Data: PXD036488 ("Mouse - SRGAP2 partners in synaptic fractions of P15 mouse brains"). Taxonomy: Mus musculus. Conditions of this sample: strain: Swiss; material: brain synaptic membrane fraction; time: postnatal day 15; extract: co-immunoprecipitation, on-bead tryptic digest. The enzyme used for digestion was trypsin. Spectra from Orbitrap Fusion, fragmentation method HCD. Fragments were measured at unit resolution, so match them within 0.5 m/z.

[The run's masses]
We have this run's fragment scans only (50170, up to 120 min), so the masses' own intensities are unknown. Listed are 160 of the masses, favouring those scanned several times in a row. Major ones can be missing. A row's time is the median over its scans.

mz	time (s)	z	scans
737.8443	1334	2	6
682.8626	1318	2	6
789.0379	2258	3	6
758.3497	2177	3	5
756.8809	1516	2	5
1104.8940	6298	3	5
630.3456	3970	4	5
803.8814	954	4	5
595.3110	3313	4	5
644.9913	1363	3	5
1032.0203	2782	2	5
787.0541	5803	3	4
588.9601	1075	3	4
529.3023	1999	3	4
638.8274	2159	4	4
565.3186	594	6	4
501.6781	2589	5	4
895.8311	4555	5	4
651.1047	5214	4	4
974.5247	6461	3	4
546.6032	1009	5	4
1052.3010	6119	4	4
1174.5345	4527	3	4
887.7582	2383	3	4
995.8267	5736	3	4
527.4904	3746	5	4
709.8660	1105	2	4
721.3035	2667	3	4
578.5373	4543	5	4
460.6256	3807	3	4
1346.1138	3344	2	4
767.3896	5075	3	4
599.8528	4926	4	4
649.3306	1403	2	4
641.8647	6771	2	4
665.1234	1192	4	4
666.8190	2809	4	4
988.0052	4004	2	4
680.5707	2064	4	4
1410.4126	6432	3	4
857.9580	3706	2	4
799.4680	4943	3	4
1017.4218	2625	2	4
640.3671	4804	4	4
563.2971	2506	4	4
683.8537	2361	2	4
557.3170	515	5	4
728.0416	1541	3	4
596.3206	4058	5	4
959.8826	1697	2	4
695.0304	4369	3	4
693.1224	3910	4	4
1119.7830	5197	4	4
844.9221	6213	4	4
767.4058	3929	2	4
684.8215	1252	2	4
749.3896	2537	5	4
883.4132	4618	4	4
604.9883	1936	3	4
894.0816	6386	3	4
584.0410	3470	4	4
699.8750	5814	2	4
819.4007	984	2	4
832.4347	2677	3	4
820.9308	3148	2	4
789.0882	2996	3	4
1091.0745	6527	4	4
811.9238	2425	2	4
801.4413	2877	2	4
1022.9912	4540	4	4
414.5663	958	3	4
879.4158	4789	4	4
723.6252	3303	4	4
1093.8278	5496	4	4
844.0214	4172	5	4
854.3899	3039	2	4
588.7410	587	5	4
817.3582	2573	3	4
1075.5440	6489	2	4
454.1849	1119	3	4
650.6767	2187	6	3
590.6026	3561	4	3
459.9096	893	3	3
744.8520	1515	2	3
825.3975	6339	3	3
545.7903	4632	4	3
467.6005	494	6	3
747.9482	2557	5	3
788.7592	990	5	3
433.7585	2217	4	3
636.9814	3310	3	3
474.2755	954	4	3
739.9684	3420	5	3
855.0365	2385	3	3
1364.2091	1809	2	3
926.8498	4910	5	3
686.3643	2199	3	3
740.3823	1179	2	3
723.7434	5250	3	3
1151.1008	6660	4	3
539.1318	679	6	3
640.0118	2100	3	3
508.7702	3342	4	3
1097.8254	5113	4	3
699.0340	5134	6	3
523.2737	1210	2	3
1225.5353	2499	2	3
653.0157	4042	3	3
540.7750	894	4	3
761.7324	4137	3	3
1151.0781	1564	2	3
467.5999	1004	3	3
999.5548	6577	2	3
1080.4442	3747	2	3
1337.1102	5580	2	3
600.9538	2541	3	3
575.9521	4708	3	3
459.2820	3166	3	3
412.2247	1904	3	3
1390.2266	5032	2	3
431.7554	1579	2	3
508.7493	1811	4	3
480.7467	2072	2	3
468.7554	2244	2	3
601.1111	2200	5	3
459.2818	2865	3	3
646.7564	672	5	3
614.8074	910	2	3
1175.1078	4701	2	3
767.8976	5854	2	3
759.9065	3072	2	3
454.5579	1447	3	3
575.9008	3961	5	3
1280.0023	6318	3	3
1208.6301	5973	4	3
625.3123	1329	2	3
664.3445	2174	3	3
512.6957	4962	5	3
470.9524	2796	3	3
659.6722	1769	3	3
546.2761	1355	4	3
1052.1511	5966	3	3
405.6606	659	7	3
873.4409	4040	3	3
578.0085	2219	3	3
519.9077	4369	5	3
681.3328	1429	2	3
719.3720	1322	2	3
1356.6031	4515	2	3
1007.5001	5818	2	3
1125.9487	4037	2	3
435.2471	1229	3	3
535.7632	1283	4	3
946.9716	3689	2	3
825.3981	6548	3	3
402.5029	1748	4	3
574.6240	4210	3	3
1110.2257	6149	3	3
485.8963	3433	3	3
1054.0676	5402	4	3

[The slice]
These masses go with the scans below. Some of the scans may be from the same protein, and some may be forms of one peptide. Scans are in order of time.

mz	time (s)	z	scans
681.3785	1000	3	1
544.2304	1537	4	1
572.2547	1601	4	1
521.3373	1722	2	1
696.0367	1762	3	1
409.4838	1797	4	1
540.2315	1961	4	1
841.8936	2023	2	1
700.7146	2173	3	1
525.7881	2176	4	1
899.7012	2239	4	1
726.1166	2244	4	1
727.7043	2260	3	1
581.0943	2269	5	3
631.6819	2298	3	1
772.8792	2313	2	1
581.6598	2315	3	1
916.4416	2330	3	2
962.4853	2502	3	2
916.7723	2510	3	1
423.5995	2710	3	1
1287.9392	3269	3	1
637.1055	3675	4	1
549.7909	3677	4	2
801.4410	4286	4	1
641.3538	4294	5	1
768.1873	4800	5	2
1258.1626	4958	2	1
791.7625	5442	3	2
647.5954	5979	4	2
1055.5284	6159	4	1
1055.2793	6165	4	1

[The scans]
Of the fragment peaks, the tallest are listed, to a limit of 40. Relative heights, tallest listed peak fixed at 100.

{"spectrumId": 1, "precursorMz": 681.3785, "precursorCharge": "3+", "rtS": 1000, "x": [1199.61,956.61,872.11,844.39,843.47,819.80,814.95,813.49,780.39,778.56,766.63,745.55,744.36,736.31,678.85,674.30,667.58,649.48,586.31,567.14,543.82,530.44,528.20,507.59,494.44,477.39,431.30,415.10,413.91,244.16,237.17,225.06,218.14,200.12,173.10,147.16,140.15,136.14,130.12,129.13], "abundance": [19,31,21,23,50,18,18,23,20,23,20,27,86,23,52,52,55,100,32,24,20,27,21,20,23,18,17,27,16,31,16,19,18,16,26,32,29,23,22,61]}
Interpreted peaks:
ion	m/z
y(1)	147.16
y(4)	431.30
y(7)	744.36
y(8)	843.47
y(9)	956.61
y(15)^2+	814.95
y(16)^2+	872.11
b(4)	415.10
b(9)^2+	494.44
b(10)^2+	543.82
b(11)	1199.61
y(1)-18	129.13
b(5) or y(10)^2+	528.20
y(7) M+1	745.55
y(8) M+1	844.39
First choice: NGKDIKETTVLVAQNGNIK
How sure: very high, 99%
From: Versican core protein (Vcan, Q62059)

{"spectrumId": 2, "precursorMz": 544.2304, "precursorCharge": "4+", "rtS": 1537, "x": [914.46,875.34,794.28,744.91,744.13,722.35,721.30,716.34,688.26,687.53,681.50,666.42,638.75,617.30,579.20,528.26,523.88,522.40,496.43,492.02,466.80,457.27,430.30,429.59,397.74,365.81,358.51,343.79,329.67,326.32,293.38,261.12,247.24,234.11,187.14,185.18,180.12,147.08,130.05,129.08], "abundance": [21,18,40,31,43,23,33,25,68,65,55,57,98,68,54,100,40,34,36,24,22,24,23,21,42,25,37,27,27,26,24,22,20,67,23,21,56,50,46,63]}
Interpreted peaks:
ion	m/z
y(1)	147.08
y(2)	234.11
y(4)	492.02
y(5)	579.20
y(6)	716.34
y(8)^2+	466.80
y(11)^2+	617.30
y(16)^3+	638.75
b(2)	261.12
b(6)	794.28
b(6)^2+	397.74
y(1)-18	129.08
y(8)-18	914.46
First choice: LM(ox)DRFDFGEDSEHSEESK
How sure: very high, 99%
From: SR-related and CTD-associated factor 8 (Scaf8, Q6DID3)

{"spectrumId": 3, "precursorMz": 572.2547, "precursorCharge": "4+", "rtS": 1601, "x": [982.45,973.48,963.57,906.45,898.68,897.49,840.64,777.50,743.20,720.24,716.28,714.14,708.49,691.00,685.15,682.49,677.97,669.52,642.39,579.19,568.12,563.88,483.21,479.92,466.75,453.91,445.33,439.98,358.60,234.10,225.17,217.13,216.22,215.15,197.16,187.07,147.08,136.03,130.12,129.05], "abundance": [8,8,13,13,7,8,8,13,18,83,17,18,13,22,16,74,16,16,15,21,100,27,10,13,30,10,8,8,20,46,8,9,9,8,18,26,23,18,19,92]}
Against scan 2, the neutral mass is about 112.10 Da heavier. Recurring here: scan 2's y(1), y(2), y(5), y(6) and y(8)^2+. Moved by the same mass, divided by the ion's charge: scan 2's b(6) to 906.45 (b(7) here), b(6)^2+ to 453.91 (b(7)^2+ here).
Interpreted peaks:
ion	m/z
y(1)	147.08
y(2)	234.10
y(5)	579.19
y(6)	716.28
y(6)^2+	358.60
y(8)^2+	466.75
y(12)^2+	691.00
y(17)^3+	682.49
y(18)^3+	720.24
b(3)^2+	187.07
b(7)	906.45
b(7)^2+	453.91
b(11)^2+	677.97
b(17)^3+	685.15
y(1)-18	129.05
b(2)-17	225.17
b(18)^3+ or y(18)-18^3+	714.14
precursor-18^4+	568.12
First choice: KLMDRFDFGEDSEHSEESK
How sure: very high, 99%
From: SR-related and CTD-associated factor 8 (Scaf8, Q6DID3)

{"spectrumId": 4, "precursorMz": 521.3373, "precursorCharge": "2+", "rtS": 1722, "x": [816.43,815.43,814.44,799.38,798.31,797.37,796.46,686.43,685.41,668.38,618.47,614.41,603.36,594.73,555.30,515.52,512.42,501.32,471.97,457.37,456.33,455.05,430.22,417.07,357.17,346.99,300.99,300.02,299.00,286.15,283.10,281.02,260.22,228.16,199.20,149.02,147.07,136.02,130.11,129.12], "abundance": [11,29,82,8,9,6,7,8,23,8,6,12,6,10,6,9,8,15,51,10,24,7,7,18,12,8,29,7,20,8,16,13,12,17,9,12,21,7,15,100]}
Interpreted peaks:
ion	m/z
y(1)	147.07
y(2)	260.22
y(4)	430.22
y(5)	501.32
y(6)	614.41
y(7)	685.41
y(8)	814.44
y(9)^2+	471.97
b(2)	228.16
b(3)	357.17
y(1)-18	129.12
y(7)-17	668.38
y(8)-18	796.46
precursor-18^2+	512.42
y(7) M+1	686.43
y(8) M+1	815.43
First choice: VKEALAGLLK
How sure: very high, 99%
From: Microtubule-actin cross-linking factor 1, isoforms 1/2/3/4 (Macf1, Q9QXZ0)

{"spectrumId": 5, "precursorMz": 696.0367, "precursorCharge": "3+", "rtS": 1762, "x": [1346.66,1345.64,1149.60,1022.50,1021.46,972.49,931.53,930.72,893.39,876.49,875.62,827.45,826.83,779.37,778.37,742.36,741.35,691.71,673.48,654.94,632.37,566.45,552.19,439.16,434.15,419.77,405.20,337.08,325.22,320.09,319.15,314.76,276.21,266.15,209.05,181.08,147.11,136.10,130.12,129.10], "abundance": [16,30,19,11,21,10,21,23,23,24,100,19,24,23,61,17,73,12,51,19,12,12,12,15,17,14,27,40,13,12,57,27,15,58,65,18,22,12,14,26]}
Interpreted peaks:
ion	m/z
y(1)	147.11
y(2)	276.21
y(3)	439.16
y(4)	552.19
y(6)	778.37
y(7)	893.39
y(8)	1021.46
y(9)	1149.60
y(11)	1345.64
y(11)^2+	673.48
y(14)^2+	826.83
y(15)^2+	875.62
b(2)	209.05
b(3)	337.08
b(4)	434.15
b(5)^2+	266.15
b(6)^2+	314.76
b(7)	741.35
b(8)^2+	419.77
b(12)^2+	654.94
y(1)-18	129.10
y(9)-18^2+	566.45
b(3)-18	319.15
a(2)	181.08
Imm-Y	136.10
b(7) M+1	742.36
y(6) M+1	779.37
y(8) M+1	1022.50
y(11) M+1	1346.66
First choice: HAQPPPLPVQKDPELYEK
How sure: very high, 99%
From: SR-related and CTD-associated factor 8 (Scaf8, Q6DID3)

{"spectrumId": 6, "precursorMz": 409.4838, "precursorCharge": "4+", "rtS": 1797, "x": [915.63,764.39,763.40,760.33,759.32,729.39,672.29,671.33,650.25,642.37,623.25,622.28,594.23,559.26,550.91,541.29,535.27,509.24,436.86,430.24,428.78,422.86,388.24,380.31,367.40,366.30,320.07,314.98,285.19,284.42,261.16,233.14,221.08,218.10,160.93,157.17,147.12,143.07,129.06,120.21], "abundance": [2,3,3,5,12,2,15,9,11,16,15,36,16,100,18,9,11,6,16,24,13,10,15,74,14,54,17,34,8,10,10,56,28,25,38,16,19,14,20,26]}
Interpreted peaks:
ion	m/z
y(1)	147.12
y(2)	218.10
y(4)	388.24
y(5)	535.27
y(6)	650.25
y(7)	763.40
b(2)^2+	143.07
b(4)	509.24
b(5)	622.28
b(6)	759.32
b(6)^2+	380.31
b(7)^2+	436.86
b(9)^2+	550.91
a(5)	594.23
a(1) or y(1)-18	129.06
Imm-F	120.21
b(5) M+1	623.25
b(6) M+1	760.33
First choice: RQHSIHIIDFGLAK
How sure: very high, 99%
From: Casein kinase I isoform gamma-2 (Csnk1g2, Q8BVP5)

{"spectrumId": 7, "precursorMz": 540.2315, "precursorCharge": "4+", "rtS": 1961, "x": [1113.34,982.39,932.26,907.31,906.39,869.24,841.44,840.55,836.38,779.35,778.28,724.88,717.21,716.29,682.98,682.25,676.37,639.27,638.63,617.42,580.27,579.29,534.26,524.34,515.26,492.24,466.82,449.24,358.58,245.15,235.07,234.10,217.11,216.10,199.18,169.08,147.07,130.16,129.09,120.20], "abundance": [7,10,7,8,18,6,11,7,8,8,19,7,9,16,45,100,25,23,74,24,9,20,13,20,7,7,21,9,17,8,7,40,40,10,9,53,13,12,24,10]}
Against scan 2, the neutral mass is about 16.00 Da lighter. Shared peaks include scan 2's y(1), y(2), y(4), y(5), y(6), y(8)^2+, y(11)^2+ and y(16)^3+. Moved by the same mass: that scan's b(2) to 245.15, b(6) to 778.28.
Interpreted peaks:
ion	m/z
y(1)	147.07
y(2)	234.10
y(4)	492.24
y(5)	579.29
y(6)	716.29
y(6)^2+	358.58
y(8)	932.26
y(8)^2+	466.82
y(9)^2+	524.34
y(11)^2+	617.42
y(16)^3+	638.63
b(2)	245.15
b(6)	778.28
b(8)	982.39
y(1)-18	129.09
y(2)-18	216.10
y(9)-18^2+	515.26
a(2)	217.11
Imm-F	120.20
y(5) M+1	580.27
y(6) M+1	717.21
b(6) M+1	779.35
First choice: LMDRFDFGEDSEHSEESK
How sure: very high, 99%
From: SR-related and CTD-associated factor 8 (Scaf8, Q6DID3)

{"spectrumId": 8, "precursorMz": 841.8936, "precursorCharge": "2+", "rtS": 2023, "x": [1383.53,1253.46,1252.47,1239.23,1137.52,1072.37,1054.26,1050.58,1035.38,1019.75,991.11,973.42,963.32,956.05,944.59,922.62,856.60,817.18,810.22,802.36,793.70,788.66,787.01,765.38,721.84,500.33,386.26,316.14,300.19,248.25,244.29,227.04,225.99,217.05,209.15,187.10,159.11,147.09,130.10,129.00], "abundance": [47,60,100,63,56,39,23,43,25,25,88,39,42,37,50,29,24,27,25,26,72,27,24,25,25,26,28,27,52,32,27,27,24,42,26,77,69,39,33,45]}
Interpreted peaks:
ion	m/z
y(1)	147.09
y(8)	963.32
y(9)	1050.58
y(10)	1137.52
y(11)	1252.47
y(12)	1383.53
b(2)	187.10
b(3)	300.19
y(1)-18	129.00
a(2)	159.11
y(11) M+1	1253.46
First choice: SVLMDSSTQEEESIK
How sure: very high, 99%
From: Versican core protein (Vcan, Q62059)

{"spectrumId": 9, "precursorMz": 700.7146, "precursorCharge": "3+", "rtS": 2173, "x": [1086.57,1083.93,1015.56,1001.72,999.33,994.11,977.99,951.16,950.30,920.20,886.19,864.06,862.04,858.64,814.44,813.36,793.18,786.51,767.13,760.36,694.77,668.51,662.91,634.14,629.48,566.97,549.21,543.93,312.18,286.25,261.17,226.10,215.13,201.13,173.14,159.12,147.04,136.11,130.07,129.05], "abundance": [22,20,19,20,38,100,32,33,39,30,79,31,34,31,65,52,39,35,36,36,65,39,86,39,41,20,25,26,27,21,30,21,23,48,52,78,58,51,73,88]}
Interpreted peaks:
ion	m/z
y(1)	147.04
y(2)	261.17
y(5)	629.48
y(8)	999.33
y(9)	1086.57
y(9)^2+	543.93
y(13)^2+	793.18
y(15)^2+	886.19
y(16)^2+	950.30
y(16)^3+	634.14
y(17)^2+	994.11
b(2)	201.13
b(14)^2+	814.44
b(15)^2+	864.06
b(16)^2+	920.20
b(17)^2+	977.99
y(1)-18	129.05
b(3)-18	312.18
a(2)	173.14
precursor-18^3+	694.77
First choice: LSEGEKEQISEQLRVLNK
How sure: very high, 99%
From: Microtubule-actin cross-linking factor 1, isoforms 1/2/3/4 (Macf1, Q9QXZ0)

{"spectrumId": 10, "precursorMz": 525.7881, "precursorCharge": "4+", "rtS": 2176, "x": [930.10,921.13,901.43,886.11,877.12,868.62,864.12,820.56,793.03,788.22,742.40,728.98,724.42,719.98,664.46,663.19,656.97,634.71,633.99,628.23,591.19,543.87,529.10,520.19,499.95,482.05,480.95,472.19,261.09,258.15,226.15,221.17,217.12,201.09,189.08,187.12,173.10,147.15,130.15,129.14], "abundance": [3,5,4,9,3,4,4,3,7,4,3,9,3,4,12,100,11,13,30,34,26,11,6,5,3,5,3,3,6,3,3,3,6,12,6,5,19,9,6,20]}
Same neutral mass as scan 9, at another charge and at about the same time. Shared peaks include scan 9's b(2), b(15)^2+, y(1), y(2), y(9)^2+, y(13)^2+, y(15)^2+ and y(16)^3+.
Interpreted peaks:
ion	m/z
y(1)	147.15
y(2)	261.09
y(6)	742.40
y(9)^2+	543.87
y(11)^2+	664.46
y(12)^2+	728.98
y(13)^2+	793.03
y(13)^3+	529.10
y(15)^2+	886.11
y(16)^3+	633.99
y(17)^3+	663.19
b(2)	201.09
b(8)	901.43
b(15)^2+	864.12
y(1)-18	129.14
y(6)-18	724.42
y(12)-18^2+	719.98
y(16)-18^3+	628.23
a(2)	173.10
y(15)^3+ or y(10)-18^2+	591.19
First choice: LSEGEKEQISEQLRVLNK
How sure: very high, 99%
From: Microtubule-actin cross-linking factor 1, isoforms 1/2/3/4 (Macf1, Q9QXZ0)

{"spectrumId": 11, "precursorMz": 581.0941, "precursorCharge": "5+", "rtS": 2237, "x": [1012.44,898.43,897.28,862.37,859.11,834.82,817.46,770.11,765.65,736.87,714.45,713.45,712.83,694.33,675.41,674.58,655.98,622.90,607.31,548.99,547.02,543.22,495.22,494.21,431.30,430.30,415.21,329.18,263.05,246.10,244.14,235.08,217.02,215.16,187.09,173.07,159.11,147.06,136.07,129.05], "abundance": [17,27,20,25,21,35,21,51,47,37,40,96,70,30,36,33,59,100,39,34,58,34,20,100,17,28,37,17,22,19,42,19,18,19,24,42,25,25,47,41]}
Interpreted peaks:
ion	m/z
y(1)	147.06
y(2)	246.10
y(4)	494.21
y(5)	607.31
y(6)	694.33
b(14)^2+	770.11
b(17)^3+	622.90
b(21)^3+	736.87
b(22)^3+	765.65
y(1)-18	129.05
y(8)-18	862.37
Imm-Y	136.07
y(4) M+1	495.22
First choice: IGQDYKGRVSVPTHPDDVGDASLTM(ox)VK
How sure: high, 90%
From: Versican core protein (Vcan, Q62059)

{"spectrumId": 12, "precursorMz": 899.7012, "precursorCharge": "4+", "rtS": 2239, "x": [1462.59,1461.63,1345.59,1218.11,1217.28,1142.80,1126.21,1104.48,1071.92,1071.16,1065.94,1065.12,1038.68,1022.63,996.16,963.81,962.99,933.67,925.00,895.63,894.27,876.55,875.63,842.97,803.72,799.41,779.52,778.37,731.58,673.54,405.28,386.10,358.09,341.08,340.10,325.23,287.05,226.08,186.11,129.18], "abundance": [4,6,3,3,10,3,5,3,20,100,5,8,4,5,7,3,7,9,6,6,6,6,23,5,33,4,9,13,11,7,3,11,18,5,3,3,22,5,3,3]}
Compared with scan 5, the neutral mass is about 1509.69 Da heavier. The peaks in common include scan 5's y(6), y(11), y(11)^2+ and y(15)^2+.
Interpreted peaks:
ion	m/z
y(5)^2+	341.08
y(6)	778.37
y(11)	1345.59
y(11)^2+	673.54
y(15)^2+	875.63
y(24)^3+	925.00
y(25)^3+	962.99
y(27)^3+	1038.68
y(28)^3+	1071.16
b(3)	287.05
b(4)	386.10
b(21)^2+	1126.21
y(1)-18	129.18
a(4)	358.09
y(6) M+1	779.52
First choice: GDNVPQVNGENTERHAQPPPLPVQKDPELYEK
How sure: high, 90%
From: SR-related and CTD-associated factor 8 (Scaf8, Q6DID3)

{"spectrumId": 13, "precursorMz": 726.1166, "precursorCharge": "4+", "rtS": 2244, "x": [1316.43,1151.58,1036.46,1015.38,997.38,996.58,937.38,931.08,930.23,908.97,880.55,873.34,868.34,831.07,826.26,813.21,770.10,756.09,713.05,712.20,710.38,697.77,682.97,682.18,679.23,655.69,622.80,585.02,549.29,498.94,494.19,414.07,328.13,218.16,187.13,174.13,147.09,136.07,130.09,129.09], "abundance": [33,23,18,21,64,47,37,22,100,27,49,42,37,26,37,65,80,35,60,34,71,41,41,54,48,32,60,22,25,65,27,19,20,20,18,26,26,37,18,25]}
Same neutral mass as scan 11, in a different charge state and at about the same time. Shared peaks include scan 11's b(14)^2+, b(17)^3+, y(1) and y(4).
Interpreted peaks:
ion	m/z
y(1)	147.09
y(4)	494.19
y(8)	880.55
y(9)	937.38
y(10)	1036.46
y(11)	1151.58
y(13)^2+	682.18
y(24)^3+	868.34
y(26)^3+	930.23
b(4)	414.07
b(14)^2+	770.10
b(17)^3+	622.80
b(18)^3+	655.69
b(20)^3+	713.05
y(1)-18	129.09
a(5)	549.29
Imm-Y	136.07
First choice: IGQDYKGRVSVPTHPDDVGDASLTM(ox)VK
How sure: high, 90%
From: Versican core protein (Vcan, Q62059)

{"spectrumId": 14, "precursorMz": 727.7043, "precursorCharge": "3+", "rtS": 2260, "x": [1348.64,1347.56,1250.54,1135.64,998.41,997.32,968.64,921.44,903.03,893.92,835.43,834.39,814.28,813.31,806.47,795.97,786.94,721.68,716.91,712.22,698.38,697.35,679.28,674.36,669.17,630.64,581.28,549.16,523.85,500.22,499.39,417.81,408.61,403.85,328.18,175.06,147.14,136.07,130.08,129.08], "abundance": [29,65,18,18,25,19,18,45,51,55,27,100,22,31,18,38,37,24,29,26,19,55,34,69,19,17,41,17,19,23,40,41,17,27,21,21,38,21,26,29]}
Interpreted peaks:
ion	m/z
y(1)	147.14
y(9)	921.44
y(11)	1135.64
y(12)	1250.54
y(13)	1347.56
y(13)^2+	674.36
b(5)	499.39
b(7)	697.35
b(8)	834.39
b(8)^2+	417.81
b(10)^2+	523.85
b(11)^2+	581.28
b(12)^2+	630.64
b(14)^2+	716.91
b(16)^2+	795.97
b(18)^2+	903.03
b(19)^2+	968.64
y(1)-18	129.08
b(16)-18^2+	786.94
b(18)-18^2+	893.92
a(8)	806.47
b(20)^3+ or b(7)-18	679.28
precursor-18^3+	721.68
b(7) M+1	698.38
b(8) M+1	835.43
y(13) M+1	1348.64
First choice: GRVSVPTHPDDVGDASLTMVK
How sure: very high, 99%
From: Versican core protein (Vcan, Q62059)

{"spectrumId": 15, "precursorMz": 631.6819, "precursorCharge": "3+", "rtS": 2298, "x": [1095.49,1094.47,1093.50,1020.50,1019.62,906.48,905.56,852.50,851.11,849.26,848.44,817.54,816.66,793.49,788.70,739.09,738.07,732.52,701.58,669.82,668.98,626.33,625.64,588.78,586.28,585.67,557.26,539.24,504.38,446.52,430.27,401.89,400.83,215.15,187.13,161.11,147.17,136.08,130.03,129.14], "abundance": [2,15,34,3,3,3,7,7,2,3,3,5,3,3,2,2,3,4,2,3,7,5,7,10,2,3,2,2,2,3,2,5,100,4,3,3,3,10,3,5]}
Interpreted peaks:
ion	m/z
y(4)	430.27
y(6)	701.58
y(7)^2+	400.83
y(12)^2+	668.98
y(16)^3+	588.78
b(2)	187.13
b(5)	557.26
b(10)	1093.50
b(13)^2+	732.52
y(2)-17	215.15
b(10) M+1	1094.47
First choice: EGITRPPQVDVRDVVGR
How sure: high, 90%
From: SR-related and CTD-associated factor 8 (Scaf8, Q6DID3)

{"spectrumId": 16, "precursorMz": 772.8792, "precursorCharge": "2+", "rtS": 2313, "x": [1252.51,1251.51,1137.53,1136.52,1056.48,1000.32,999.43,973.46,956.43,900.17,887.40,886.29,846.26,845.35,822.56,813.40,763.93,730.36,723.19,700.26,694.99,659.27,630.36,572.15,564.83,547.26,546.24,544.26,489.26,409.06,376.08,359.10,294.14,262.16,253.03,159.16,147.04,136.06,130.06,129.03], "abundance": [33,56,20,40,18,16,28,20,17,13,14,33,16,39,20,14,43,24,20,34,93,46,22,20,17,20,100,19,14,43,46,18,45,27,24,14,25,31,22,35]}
Interpreted peaks:
ion	m/z
y(1)	147.04
y(2)	262.16
y(3)	376.08
y(4)	489.26
y(5)	546.24
y(6)	659.27
y(7)	845.35
y(8)	973.46
y(9)	1136.52
y(10)	1251.51
y(11)^2+	694.99
y(12)^2+	723.19
b(3)	294.14
b(4)	409.06
b(5)	572.15
b(6)	700.26
b(7)	886.29
b(8)	999.43
b(9)	1056.48
y(3)-17	359.10
y(8)-17	956.43
a(2)	129.03
a(5)	544.26
precursor-18^2+	763.93
Imm-Y	136.06
Imm-W	159.16
y(5) M+1	547.26
y(7) M+1	846.26
b(7) M+1	887.40
b(8) M+1	1000.32
y(9) M+1	1137.53
y(10) M+1	1252.51
First choice: VGHDYQWIGLNDK
How sure: very high, 99%
From: Versican core protein (Vcan, Q62059)

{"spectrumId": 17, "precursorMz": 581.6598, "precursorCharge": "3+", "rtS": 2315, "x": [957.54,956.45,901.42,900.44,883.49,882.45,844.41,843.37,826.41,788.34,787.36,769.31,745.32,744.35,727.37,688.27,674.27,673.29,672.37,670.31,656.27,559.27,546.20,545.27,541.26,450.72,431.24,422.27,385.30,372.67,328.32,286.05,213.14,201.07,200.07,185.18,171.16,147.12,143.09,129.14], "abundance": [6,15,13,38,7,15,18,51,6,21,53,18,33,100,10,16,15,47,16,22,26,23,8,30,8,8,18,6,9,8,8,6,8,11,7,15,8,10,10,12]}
Compared with scan 1, this peptide measures about 299.16 Da lighter. Recurring here: scan 1's y(1), y(4), y(7), y(8) and y(9). Moved by the same mass: that scan's b(11) to 900.44 (b(8) here).
Interpreted peaks:
ion	m/z
y(1)	147.12
y(4)	431.24
y(5)	545.27
y(6)	673.29
y(7)	744.35
y(7)^2+	372.67
y(8)	843.37
y(8)^2+	422.27
y(9)	956.45
b(6)	688.27
b(7)	787.36
b(8)	900.44
b(8)^2+	450.72
y(1)-18	129.14
y(6)-17	656.27
y(7)-17	727.37
y(8)-17	826.41
b(6)-18	670.31
b(7)-18	769.31
b(8)-18	882.45
a(2)	201.07
a(5)	559.27
y(5) M+1	546.20
y(6) M+1	674.27
y(7) M+1	745.32
b(7) M+1	788.34
y(8) M+1	844.41
b(8)-18 M+1	883.49
b(8) M+1	901.42
y(9) M+1	957.54
First choice: DIKETTVLVAQNGNIK
How sure: very high, 99%
From: Versican core protein (Vcan, Q62059)

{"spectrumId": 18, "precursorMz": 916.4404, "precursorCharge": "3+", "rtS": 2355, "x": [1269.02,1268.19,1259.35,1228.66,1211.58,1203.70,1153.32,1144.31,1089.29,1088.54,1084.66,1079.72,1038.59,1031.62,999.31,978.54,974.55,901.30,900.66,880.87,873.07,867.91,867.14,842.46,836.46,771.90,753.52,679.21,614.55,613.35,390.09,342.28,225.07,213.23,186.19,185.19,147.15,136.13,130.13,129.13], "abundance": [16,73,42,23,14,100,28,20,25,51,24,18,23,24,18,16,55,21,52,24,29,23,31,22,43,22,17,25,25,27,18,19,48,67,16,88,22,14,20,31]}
Interpreted peaks:
ion	m/z
y(1)	147.15
y(3)	390.09
y(11)	1228.66
y(12)^2+	679.21
y(14)^2+	771.90
y(15)^2+	836.46
y(16)^2+	900.66
y(17)^2+	974.55
y(18)^2+	1031.62
y(19)^2+	1088.54
y(20)^2+	1153.32
y(21)^2+	1203.70
y(22)^2+	1268.19
b(2)	213.23
b(3)	342.28
y(1)-18	129.13
y(11)-17	1211.58
y(19)-18^2+	1079.72
y(20)-18^2+	1144.31
y(22)-18^2+	1259.35
a(2)	185.19
First choice: VLETENNFEEGQEPSATRNLVNEK
How sure: very high, 99%
From: Microtubule-actin cross-linking factor 1, isoforms 1/2/3/4 (Macf1, Q9QXZ0)

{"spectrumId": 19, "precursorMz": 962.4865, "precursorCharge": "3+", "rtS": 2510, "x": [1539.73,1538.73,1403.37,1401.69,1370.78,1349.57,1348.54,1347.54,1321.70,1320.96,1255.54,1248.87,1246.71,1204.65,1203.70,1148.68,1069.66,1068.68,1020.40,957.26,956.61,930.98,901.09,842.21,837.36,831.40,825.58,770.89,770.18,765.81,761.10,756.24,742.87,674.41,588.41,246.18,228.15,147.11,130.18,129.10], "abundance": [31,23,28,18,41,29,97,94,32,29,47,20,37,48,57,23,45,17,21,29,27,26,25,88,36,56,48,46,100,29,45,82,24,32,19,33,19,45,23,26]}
Compared with scan 11, this peptide measures about 16.00 Da lighter. Shared peaks include scan 11's b(14)^2+, b(22)^3+, y(1) and y(2).
Interpreted peaks:
ion	m/z
y(1)	147.11
y(2)	246.18
y(10)	1020.40
y(13)	1347.54
y(13)^2+	674.41
y(14)^2+	742.87
y(16)^2+	842.21
y(22)^3+	770.89
b(11)	1203.70
b(13)	1401.69
b(14)	1538.73
b(14)^2+	770.18
b(22)^3+	765.81
b(24)^2+	1255.54
b(24)^3+	837.36
b(25)^2+	1320.96
y(1)-18	129.10
y(2)-18	228.15
b(14)-18^2+	761.10
precursor-18^3+	956.61
y(13) M+1	1348.54
First choice: IGQDYKGRVSVPTHPDDVGDASLTMVK
How sure: high, 90%
From: Versican core protein (Vcan, Q62059)

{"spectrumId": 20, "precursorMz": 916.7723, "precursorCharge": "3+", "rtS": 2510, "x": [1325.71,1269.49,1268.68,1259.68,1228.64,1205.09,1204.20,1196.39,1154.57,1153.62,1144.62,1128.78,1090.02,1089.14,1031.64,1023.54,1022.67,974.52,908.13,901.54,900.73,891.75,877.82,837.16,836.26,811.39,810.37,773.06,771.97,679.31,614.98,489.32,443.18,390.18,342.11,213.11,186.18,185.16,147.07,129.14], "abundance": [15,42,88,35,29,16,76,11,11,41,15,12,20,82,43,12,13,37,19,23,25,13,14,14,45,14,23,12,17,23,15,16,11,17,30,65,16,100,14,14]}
Compared with scan 18, the neutral mass is about 1.00 Da heavier. Recurring here: scan 18's y(12)^2+, y(14)^2+, y(15)^2+, y(16)^2+, y(17)^2+, y(18)^2+, y(20)^2+ and y(22)^2+.
Interpreted peaks:
ion	m/z
y(1)	147.07
y(3)	390.18
y(4)	489.32
y(11)	1228.64
y(11)^2+	614.98
y(12)^2+	679.31
y(14)^2+	771.97
y(15)^2+	836.26
y(16)^2+	900.73
y(17)^2+	974.52
y(18)^2+	1031.64
y(19)^2+	1089.14
y(20)^2+	1153.62
y(21)^2+	1204.20
y(22)^2+	1268.68
b(2)	213.11
b(3)	342.11
b(4)	443.18
y(1)-18	129.14
y(18)-18^2+	1022.67
y(20)-18^2+	1144.62
y(22)-18^2+	1259.68
a(2)	185.16
First choice: VLETEN(deam)NFEEGQEPSATRNLVNEK
How sure: low, 60%
Runners-up: VLETENN(deam)FEEGQEPSATRNLVNEK (very low, 35%)
These differ only in where the modification sits.
From: Microtubule-actin cross-linking factor 1, isoforms 1/2/3/4 (Macf1, Q9QXZ0)

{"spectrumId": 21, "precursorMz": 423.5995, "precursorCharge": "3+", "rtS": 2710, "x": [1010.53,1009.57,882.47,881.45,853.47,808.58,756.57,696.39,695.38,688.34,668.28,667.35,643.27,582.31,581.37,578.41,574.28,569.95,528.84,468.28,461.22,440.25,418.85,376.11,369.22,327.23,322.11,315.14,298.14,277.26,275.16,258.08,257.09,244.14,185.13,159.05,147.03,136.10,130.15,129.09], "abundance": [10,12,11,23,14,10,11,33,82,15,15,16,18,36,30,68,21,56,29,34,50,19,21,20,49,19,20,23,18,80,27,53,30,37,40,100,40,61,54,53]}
Interpreted peaks:
ion	m/z
y(1)	147.03
y(2)	275.16
y(3)	461.22
y(4)	574.28
y(5)	688.34
y(8)^2+	528.84
y(9)^2+	578.41
b(3)	369.22
b(4)	468.28
b(5)	581.37
b(6)	695.38
b(7)	808.58
y(1)-18	129.09
y(2)-18	257.09
y(2)-17	258.08
a(2)	185.13
a(4)	440.25
Imm-W	159.05
b(6) M+1	696.39
First choice: IVRVLNLWQK
How sure: very high, 99%
From: SR-related and CTD-associated factor 8 (Scaf8, Q6DID3) (or a close relative)

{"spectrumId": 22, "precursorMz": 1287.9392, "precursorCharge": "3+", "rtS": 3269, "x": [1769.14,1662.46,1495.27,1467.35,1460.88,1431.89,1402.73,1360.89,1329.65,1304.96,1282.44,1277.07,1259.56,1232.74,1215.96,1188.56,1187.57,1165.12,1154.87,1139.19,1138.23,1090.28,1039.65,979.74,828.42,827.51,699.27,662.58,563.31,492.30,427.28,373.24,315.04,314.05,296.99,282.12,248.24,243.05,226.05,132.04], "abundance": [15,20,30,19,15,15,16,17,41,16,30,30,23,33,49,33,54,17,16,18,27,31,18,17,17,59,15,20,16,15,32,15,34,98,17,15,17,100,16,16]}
Interpreted peaks:
ion	m/z
y(2)	248.24
y(4)	492.30
y(5)	563.31
y(5)^2+	282.12
y(6)	662.58
y(11)	1187.57
y(13)	1329.65
y(23)^2+	1138.23
y(27)^2+	1360.89
b(2)	243.05
b(3)	314.05
b(4)	427.28
b(2)-17	226.05
b(3)-17	296.99
y(11) M+1	1188.56
First choice: NQALNSTNGELNTDDPTAGHSNAPIAAPAEVEVADETK
How sure: high, 90%
From: Casein kinase I isoform gamma-2 (Csnk1g2, Q8BVP5)

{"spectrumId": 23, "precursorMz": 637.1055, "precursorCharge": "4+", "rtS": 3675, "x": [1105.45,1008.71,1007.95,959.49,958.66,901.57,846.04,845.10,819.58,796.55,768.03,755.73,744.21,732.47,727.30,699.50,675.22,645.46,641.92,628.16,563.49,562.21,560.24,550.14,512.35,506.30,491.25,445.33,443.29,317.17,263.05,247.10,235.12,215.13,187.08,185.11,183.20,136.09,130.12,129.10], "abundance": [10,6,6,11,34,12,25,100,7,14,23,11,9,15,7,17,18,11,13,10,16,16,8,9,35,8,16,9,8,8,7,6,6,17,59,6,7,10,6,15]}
Interpreted peaks:
ion	m/z
y(4)	445.33
y(5)	560.24
y(13)^2+	732.47
y(15)^2+	845.10
y(16)^2+	901.57
y(17)^2+	958.66
y(18)^2+	1007.95
b(2)	215.13
b(7)	744.21
y(1)-18	129.10
y(11)-18^2+	645.46
b(7)-17	727.30
a(2)	187.08
Imm-Y	136.09
First choice: TLSDNVNLPQGVRTIYTIDGLKK
How sure: high, 90%
From: Serine/threonine-protein kinase DCLK1 (Dclk1, Q9JLM8)

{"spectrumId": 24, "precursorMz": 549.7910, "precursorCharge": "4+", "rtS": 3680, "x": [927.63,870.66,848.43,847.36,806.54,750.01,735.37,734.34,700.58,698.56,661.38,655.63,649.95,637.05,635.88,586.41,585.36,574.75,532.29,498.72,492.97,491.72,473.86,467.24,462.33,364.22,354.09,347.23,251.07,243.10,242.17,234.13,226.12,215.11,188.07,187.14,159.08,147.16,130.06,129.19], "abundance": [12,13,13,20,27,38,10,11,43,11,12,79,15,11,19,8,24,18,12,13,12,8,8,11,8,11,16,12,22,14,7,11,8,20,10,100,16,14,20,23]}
Interpreted peaks:
ion	m/z
y(1)	147.16
y(2)	234.13
y(3)	347.23
y(4)	462.33
y(10)^2+	635.88
y(11)^2+	700.58
y(12)^2+	750.01
y(13)^2+	806.54
y(14)^2+	870.66
y(15)^2+	927.63
b(2)	215.11
b(5)	585.36
b(6)	698.56
b(12)^3+	473.86
y(1)-18	129.19
a(2)	187.14
Imm-W	159.08
b(5) M+1	586.41
First choice: TLQNQLVELRSHWEDLSK
How sure: very high, 99%
From: Microtubule-actin cross-linking factor 1, isoforms 1/2/3/4 (Macf1, Q9QXZ0)

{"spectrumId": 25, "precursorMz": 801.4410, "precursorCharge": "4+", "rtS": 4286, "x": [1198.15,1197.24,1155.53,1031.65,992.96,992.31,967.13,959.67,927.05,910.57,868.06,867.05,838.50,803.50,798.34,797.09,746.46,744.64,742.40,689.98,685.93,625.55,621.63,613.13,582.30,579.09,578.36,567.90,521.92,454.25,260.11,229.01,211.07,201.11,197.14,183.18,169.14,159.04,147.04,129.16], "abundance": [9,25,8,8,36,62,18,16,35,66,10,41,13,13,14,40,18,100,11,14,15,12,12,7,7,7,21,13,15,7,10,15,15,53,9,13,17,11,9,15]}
Interpreted peaks:
ion	m/z
y(1)	147.04
y(2)	260.11
y(10)^2+	567.90
y(11)^2+	625.55
y(12)^2+	689.98
y(13)^2+	746.46
y(15)^2+	838.50
y(16)^2+	867.05
y(16)^3+	578.36
y(17)^2+	910.57
y(18)^2+	967.13
y(19)^2+	1031.65
y(22)^2+	1197.24
y(25)^3+	927.05
y(27)^3+	992.31
b(2)	229.01
b(8)^2+	454.25
y(1)-18	129.16
b(2)-18	211.07
a(2)	201.11
precursor-18^4+	797.09
First choice: EVPVKEKPSFELSGALLEDTNTFRGVVIK
How sure: very high, 99%
From: Smad nuclear-interacting protein 1 (Snip1, Q8BIZ6)

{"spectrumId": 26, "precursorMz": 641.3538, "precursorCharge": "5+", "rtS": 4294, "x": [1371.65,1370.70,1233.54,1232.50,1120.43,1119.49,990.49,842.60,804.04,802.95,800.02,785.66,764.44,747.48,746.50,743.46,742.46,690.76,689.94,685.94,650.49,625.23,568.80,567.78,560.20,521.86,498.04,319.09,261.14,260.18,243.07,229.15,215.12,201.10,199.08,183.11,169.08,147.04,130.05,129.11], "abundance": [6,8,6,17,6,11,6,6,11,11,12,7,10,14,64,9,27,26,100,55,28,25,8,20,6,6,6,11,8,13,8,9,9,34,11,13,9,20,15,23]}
Same neutral mass as scan 25, in a different charge state and at about the same time. Recurring here: scan 25's b(2), y(1), y(2), y(10)^2+, y(11)^2+, y(12)^2+ and y(13)^2+.
Interpreted peaks:
ion	m/z
y(1)	147.04
y(2)	260.18
y(10)^2+	567.78
y(11)^2+	625.23
y(12)^2+	689.94
y(13)^2+	746.50
y(14)^2+	802.95
b(2)	229.15
b(9)^2+	498.04
b(14)^2+	764.44
b(15)^2+	800.02
y(1)-18	129.11
y(2)-17	243.07
a(2)	201.10
First choice: EVPVKEKPSFELSGALLEDTNTFRGVVIK
How sure: high, 90%
From: Smad nuclear-interacting protein 1 (Snip1, Q8BIZ6)

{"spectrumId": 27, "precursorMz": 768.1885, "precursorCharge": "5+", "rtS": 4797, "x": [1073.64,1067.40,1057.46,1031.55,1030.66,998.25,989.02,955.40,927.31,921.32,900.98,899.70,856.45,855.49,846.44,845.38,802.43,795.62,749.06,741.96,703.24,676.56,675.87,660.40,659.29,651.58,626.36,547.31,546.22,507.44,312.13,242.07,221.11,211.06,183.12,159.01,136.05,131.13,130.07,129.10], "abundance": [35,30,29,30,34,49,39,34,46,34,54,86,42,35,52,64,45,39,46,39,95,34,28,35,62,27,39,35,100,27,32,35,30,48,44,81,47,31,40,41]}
Interpreted peaks:
ion	m/z
y(5)	546.22
y(6)	659.29
y(7)	845.38
y(10)^2+	626.36
b(2)	242.07
b(5)	507.44
b(9)	921.32
b(24)^3+	900.98
y(1)-18	129.10
b(25)^3+ or y(8)-18	955.40
Imm-Y	136.05
Imm-W	159.01
y(5) M+1	547.31
y(6) M+1	660.40
First choice: LQGAHLTSILSHEEQMFVNRVGHDYQWIGLNDK selected as M+1
How sure: high, 85%
From: Versican core protein (Vcan, Q62059)

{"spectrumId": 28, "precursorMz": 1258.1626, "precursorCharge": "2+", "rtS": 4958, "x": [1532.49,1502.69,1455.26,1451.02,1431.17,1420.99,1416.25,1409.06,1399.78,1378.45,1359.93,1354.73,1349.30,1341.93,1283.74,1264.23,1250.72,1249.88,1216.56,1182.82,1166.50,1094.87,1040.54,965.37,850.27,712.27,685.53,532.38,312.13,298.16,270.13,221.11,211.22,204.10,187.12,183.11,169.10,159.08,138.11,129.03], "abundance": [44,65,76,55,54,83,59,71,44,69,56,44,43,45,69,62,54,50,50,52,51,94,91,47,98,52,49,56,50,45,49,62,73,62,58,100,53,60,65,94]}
Interpreted peaks: no assignments
First choice: unassigned

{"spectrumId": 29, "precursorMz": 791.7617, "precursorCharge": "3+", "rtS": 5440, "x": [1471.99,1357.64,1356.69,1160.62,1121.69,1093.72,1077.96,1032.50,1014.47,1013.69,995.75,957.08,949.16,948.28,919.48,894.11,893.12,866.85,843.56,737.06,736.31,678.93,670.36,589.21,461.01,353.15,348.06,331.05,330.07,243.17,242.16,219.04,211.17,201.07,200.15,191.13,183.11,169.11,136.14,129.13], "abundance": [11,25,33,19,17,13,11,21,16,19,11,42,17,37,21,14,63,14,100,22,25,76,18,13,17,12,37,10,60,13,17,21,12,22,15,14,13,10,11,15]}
Interpreted peaks:
ion	m/z
y(8)	919.48
y(9)	1032.50
y(10)	1160.62
y(12)	1356.69
y(12)^2+	678.93
y(13)^2+	736.31
y(15)^2+	843.56
y(16)^2+	893.12
y(17)^2+	957.08
y(18)^2+	1013.69
y(19)^2+	1077.96
y(20)^2+	1121.69
b(2)	219.04
b(3)	348.06
b(4)	461.01
b(5)	589.21
y(1)-18	129.13
b(2)-18	201.07
b(3)-18	330.07
y(12) M+1	1357.64
First choice: MSELQVTLDPVQLESSLLRSK
How sure: very high, 99%
From: Microtubule-actin cross-linking factor 1, isoforms 1/2/3/4 (Macf1, Q9QXZ0)

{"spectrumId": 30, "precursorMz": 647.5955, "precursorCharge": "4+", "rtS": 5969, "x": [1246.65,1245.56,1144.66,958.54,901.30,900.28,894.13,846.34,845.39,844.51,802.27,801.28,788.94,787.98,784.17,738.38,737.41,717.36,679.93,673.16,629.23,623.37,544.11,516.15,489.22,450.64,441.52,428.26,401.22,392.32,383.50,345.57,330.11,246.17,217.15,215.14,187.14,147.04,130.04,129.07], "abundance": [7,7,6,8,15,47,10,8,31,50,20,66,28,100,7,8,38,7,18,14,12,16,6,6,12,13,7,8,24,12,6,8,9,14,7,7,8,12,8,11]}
Interpreted peaks:
ion	m/z
y(1)	147.04
y(2)	246.17
y(5)	489.22
y(7)	717.36
y(8)	845.39
y(9)	958.54
y(11)	1144.66
y(12)	1245.56
y(12)^2+	623.37
y(13)^2+	679.93
y(14)^2+	737.41
y(15)^2+	787.98
y(16)^2+	844.51
y(17)^2+	894.13
b(5)	544.11
b(6)	673.16
b(7)	801.28
b(7)^2+	401.22
b(8)	900.28
b(8)^2+	450.64
y(1)-18	129.07
b(7)-17	784.17
b(7)-18^2+	392.32
a(5)	516.15
b(7) M+1	802.27
y(8) M+1	846.34
b(8) M+1	901.30
First choice: TAHSFEQVLTDITDAIKLDSGVVK
How sure: very high, 99%
From: Serine/threonine-protein kinase DCLK1 (Dclk1, Q9JLM8)

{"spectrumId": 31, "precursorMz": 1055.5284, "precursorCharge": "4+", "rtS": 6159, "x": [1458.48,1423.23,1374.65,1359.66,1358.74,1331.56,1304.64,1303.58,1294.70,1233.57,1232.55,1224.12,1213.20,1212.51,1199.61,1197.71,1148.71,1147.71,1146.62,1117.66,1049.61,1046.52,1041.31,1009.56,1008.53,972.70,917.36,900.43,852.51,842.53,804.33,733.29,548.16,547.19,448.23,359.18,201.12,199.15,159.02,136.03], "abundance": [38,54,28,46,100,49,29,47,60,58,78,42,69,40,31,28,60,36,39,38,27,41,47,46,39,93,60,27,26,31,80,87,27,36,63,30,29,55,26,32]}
Interpreted peaks:
ion	m/z
y(4)	448.23
y(5)	547.19
y(6)	733.29
y(7)	804.33
y(8)	917.36
y(9)	1046.52
y(10)	1117.66
y(11)	1232.55
y(12)	1303.58
y(13)	1374.65
y(36)^3+	1331.56
b(16)^2+	842.53
b(19)^2+	1041.31
b(21)^2+	1148.71
b(22)^2+	1212.51
b(24)^2+	1358.74
b(26)^2+	1458.48
b(26)^3+	972.70
y(3)-18	359.18
y(8)-17	900.43
a(2)	199.15
Imm-Y	136.03
Imm-W	159.02
y(11) M+1	1233.57
y(12) M+1	1304.64
First choice: LISDTVGQRVDEIDAAIQRSQQYEQAADAELAWVAETK selected as M+1
How sure: low, 45%
Runners-up: LISDTVGQRVDEIDAAIQRSQQ(deam)YEQAADAELAWVAETK (very low, 15%); LISDTVGQRVDEIDAAIQ(deam)RSQQYEQAADAELAWVAETK (very low, 10%); LISDTVGQRVDEIDAAIQRSQ(deam)QYEQAADAELAWVAETK (very low, 5%)
From: Microtubule-actin cross-linking factor 1, isoforms 1/2/3/4 (Macf1, Q9QXZ0), if the peptide is right

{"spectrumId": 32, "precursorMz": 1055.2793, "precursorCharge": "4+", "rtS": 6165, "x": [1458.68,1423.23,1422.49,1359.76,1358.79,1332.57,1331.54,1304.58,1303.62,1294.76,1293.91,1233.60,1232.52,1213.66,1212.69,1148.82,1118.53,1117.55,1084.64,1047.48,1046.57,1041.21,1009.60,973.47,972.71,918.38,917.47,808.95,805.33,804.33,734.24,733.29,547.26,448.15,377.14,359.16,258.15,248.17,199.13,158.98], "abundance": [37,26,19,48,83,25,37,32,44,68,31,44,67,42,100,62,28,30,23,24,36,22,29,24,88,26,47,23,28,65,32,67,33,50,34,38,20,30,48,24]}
Interpreted peaks:
ion	m/z
y(2)	248.17
y(3)	377.14
y(4)	448.15
y(5)	547.26
y(6)	733.29
y(7)	804.33
y(8)	917.47
y(9)	1046.57
y(10)	1117.55
y(11)	1232.52
y(12)	1303.62
y(36)^3+	1331.54
b(19)^2+	1041.21
b(20)^2+	1084.64
b(21)^2+	1148.82
b(22)^2+	1212.69
b(22)^3+	808.95
b(23)^2+	1293.91
b(24)^2+	1358.79
b(25)^2+	1422.49
b(26)^2+	1458.68
b(26)^3+	972.71
y(3)-18	359.16
a(2)	199.13
Imm-W	158.98
y(6) M+1	734.24
y(7) M+1	805.33
y(8) M+1	918.38
y(9) M+1	1047.48
y(11) M+1	1233.60
y(12) M+1	1304.58
First choice: LISDTVGQRVDEIDAAIQRSQQYEQAADAELAWVAETK
How sure: very high, 99%
From: Microtubule-actin cross-linking factor 1, isoforms 1/2/3/4 (Macf1, Q9QXZ0)

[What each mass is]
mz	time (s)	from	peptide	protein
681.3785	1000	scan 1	NGKDIKETTVLVAQNGNIK	Vcan
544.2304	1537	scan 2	LM(ox)DRFDFGEDSEHSEESK	Scaf8
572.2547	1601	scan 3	KLMDRFDFGEDSEHSEESK	Scaf8
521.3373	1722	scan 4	VKEALAGLLK	Macf1
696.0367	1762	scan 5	HAQPPPLPVQKDPELYEK	Scaf8
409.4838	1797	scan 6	RQHSIHIIDFGLAK	Csnk1g2
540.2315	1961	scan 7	LMDRFDFGEDSEHSEESK	Scaf8
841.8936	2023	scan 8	SVLMDSSTQEEESIK	Vcan
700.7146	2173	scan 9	LSEGEKEQISEQLRVLNK	Macf1
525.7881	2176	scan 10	LSEGEKEQISEQLRVLNK	Macf1
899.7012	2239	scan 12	GDNVPQVNGENTERHAQPPPLPVQKDPELYEK	Scaf8
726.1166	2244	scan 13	IGQDYKGRVSVPTHPDDVGDASLTM(ox)VK	Vcan
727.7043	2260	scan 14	GRVSVPTHPDDVGDASLTMVK	Vcan
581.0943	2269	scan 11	IGQDYKGRVSVPTHPDDVGDASLTM(ox)VK	Vcan
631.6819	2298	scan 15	EGITRPPQVDVRDVVGR	Scaf8
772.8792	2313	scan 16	VGHDYQWIGLNDK	Vcan
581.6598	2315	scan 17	DIKETTVLVAQNGNIK	Vcan
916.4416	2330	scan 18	VLETENNFEEGQEPSATRNLVNEK	Macf1
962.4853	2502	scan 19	IGQDYKGRVSVPTHPDDVGDASLTMVK	Vcan
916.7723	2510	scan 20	VLETEN(deam)NFEEGQEPSATRNLVNEK (site uncertain)	Macf1
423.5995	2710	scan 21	IVRVLNLWQK	Scaf8 (or a close relative)
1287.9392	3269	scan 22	NQALNSTNGELNTDDPTAGHSNAPIAAPAEVEVADETK	Csnk1g2
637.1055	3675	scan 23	TLSDNVNLPQGVRTIYTIDGLKK	Dclk1
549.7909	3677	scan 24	TLQNQLVELRSHWEDLSK	Macf1
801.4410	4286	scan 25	EVPVKEKPSFELSGALLEDTNTFRGVVIK	Snip1
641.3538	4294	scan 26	EVPVKEKPSFELSGALLEDTNTFRGVVIK	Snip1
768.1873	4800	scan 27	LQGAHLTSILSHEEQMFVNRVGHDYQWIGLNDK selected as M+1	Vcan
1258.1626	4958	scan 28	unknown	-
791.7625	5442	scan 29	MSELQVTLDPVQLESSLLRSK	Macf1
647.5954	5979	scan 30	TAHSFEQVLTDITDAIKLDSGVVK	Dclk1
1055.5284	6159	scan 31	LISDTVGQRVDEIDAAIQRSQQYEQAADAELAWVAETK selected as M+1 (only a guess)	Macf1, if the peptide is right
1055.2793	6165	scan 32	LISDTVGQRVDEIDAAIQRSQQYEQAADAELAWVAETK	Macf1

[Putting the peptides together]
- Scans 1, 8, 11, 13, 14, 16, 17, 19 and 27: 7 peptides of Versican core protein (Vcan, Q62059). These scans cover residues 74-119, 2192-2206 and 3161-3193 of its 3357 residues.
- Scans 2, 3, 5, 7, 12, 15 and 21: 6 peptides of SR-related and CTD-associated factor 8 (Scaf8, Q6DID3). These scans cover residues 110-119, 262-280, 1023-1039 and 1205-1236 of its 1268 residues. 1 of the peptides could also come from a close relative.
- Scans 4, 9, 10, 18, 20, 24, 29 and 32: 6 peptides of Microtubule-actin cross-linking factor 1, isoforms 1/2/3/4 (Macf1, Q9QXZ0). These scans cover residues 1499-1516, 3911-3934, 4489-4498, 4836-4853, 4890-4910 and 5613-5650 of its 7354 residues. Scan 31 may belong here too.
- Scans 6 and 22: 2 peptides of Casein kinase I isoform gamma-2 (Csnk1g2, Q8BVP5). These scans cover residues 180-193 and 361-398 of its 415 residues.
- Scans 23 and 30: 2 peptides of Serine/threonine-protein kinase DCLK1 (Dclk1, Q9JLM8). These scans cover residues 94-116 and 209-232 of its 756 residues.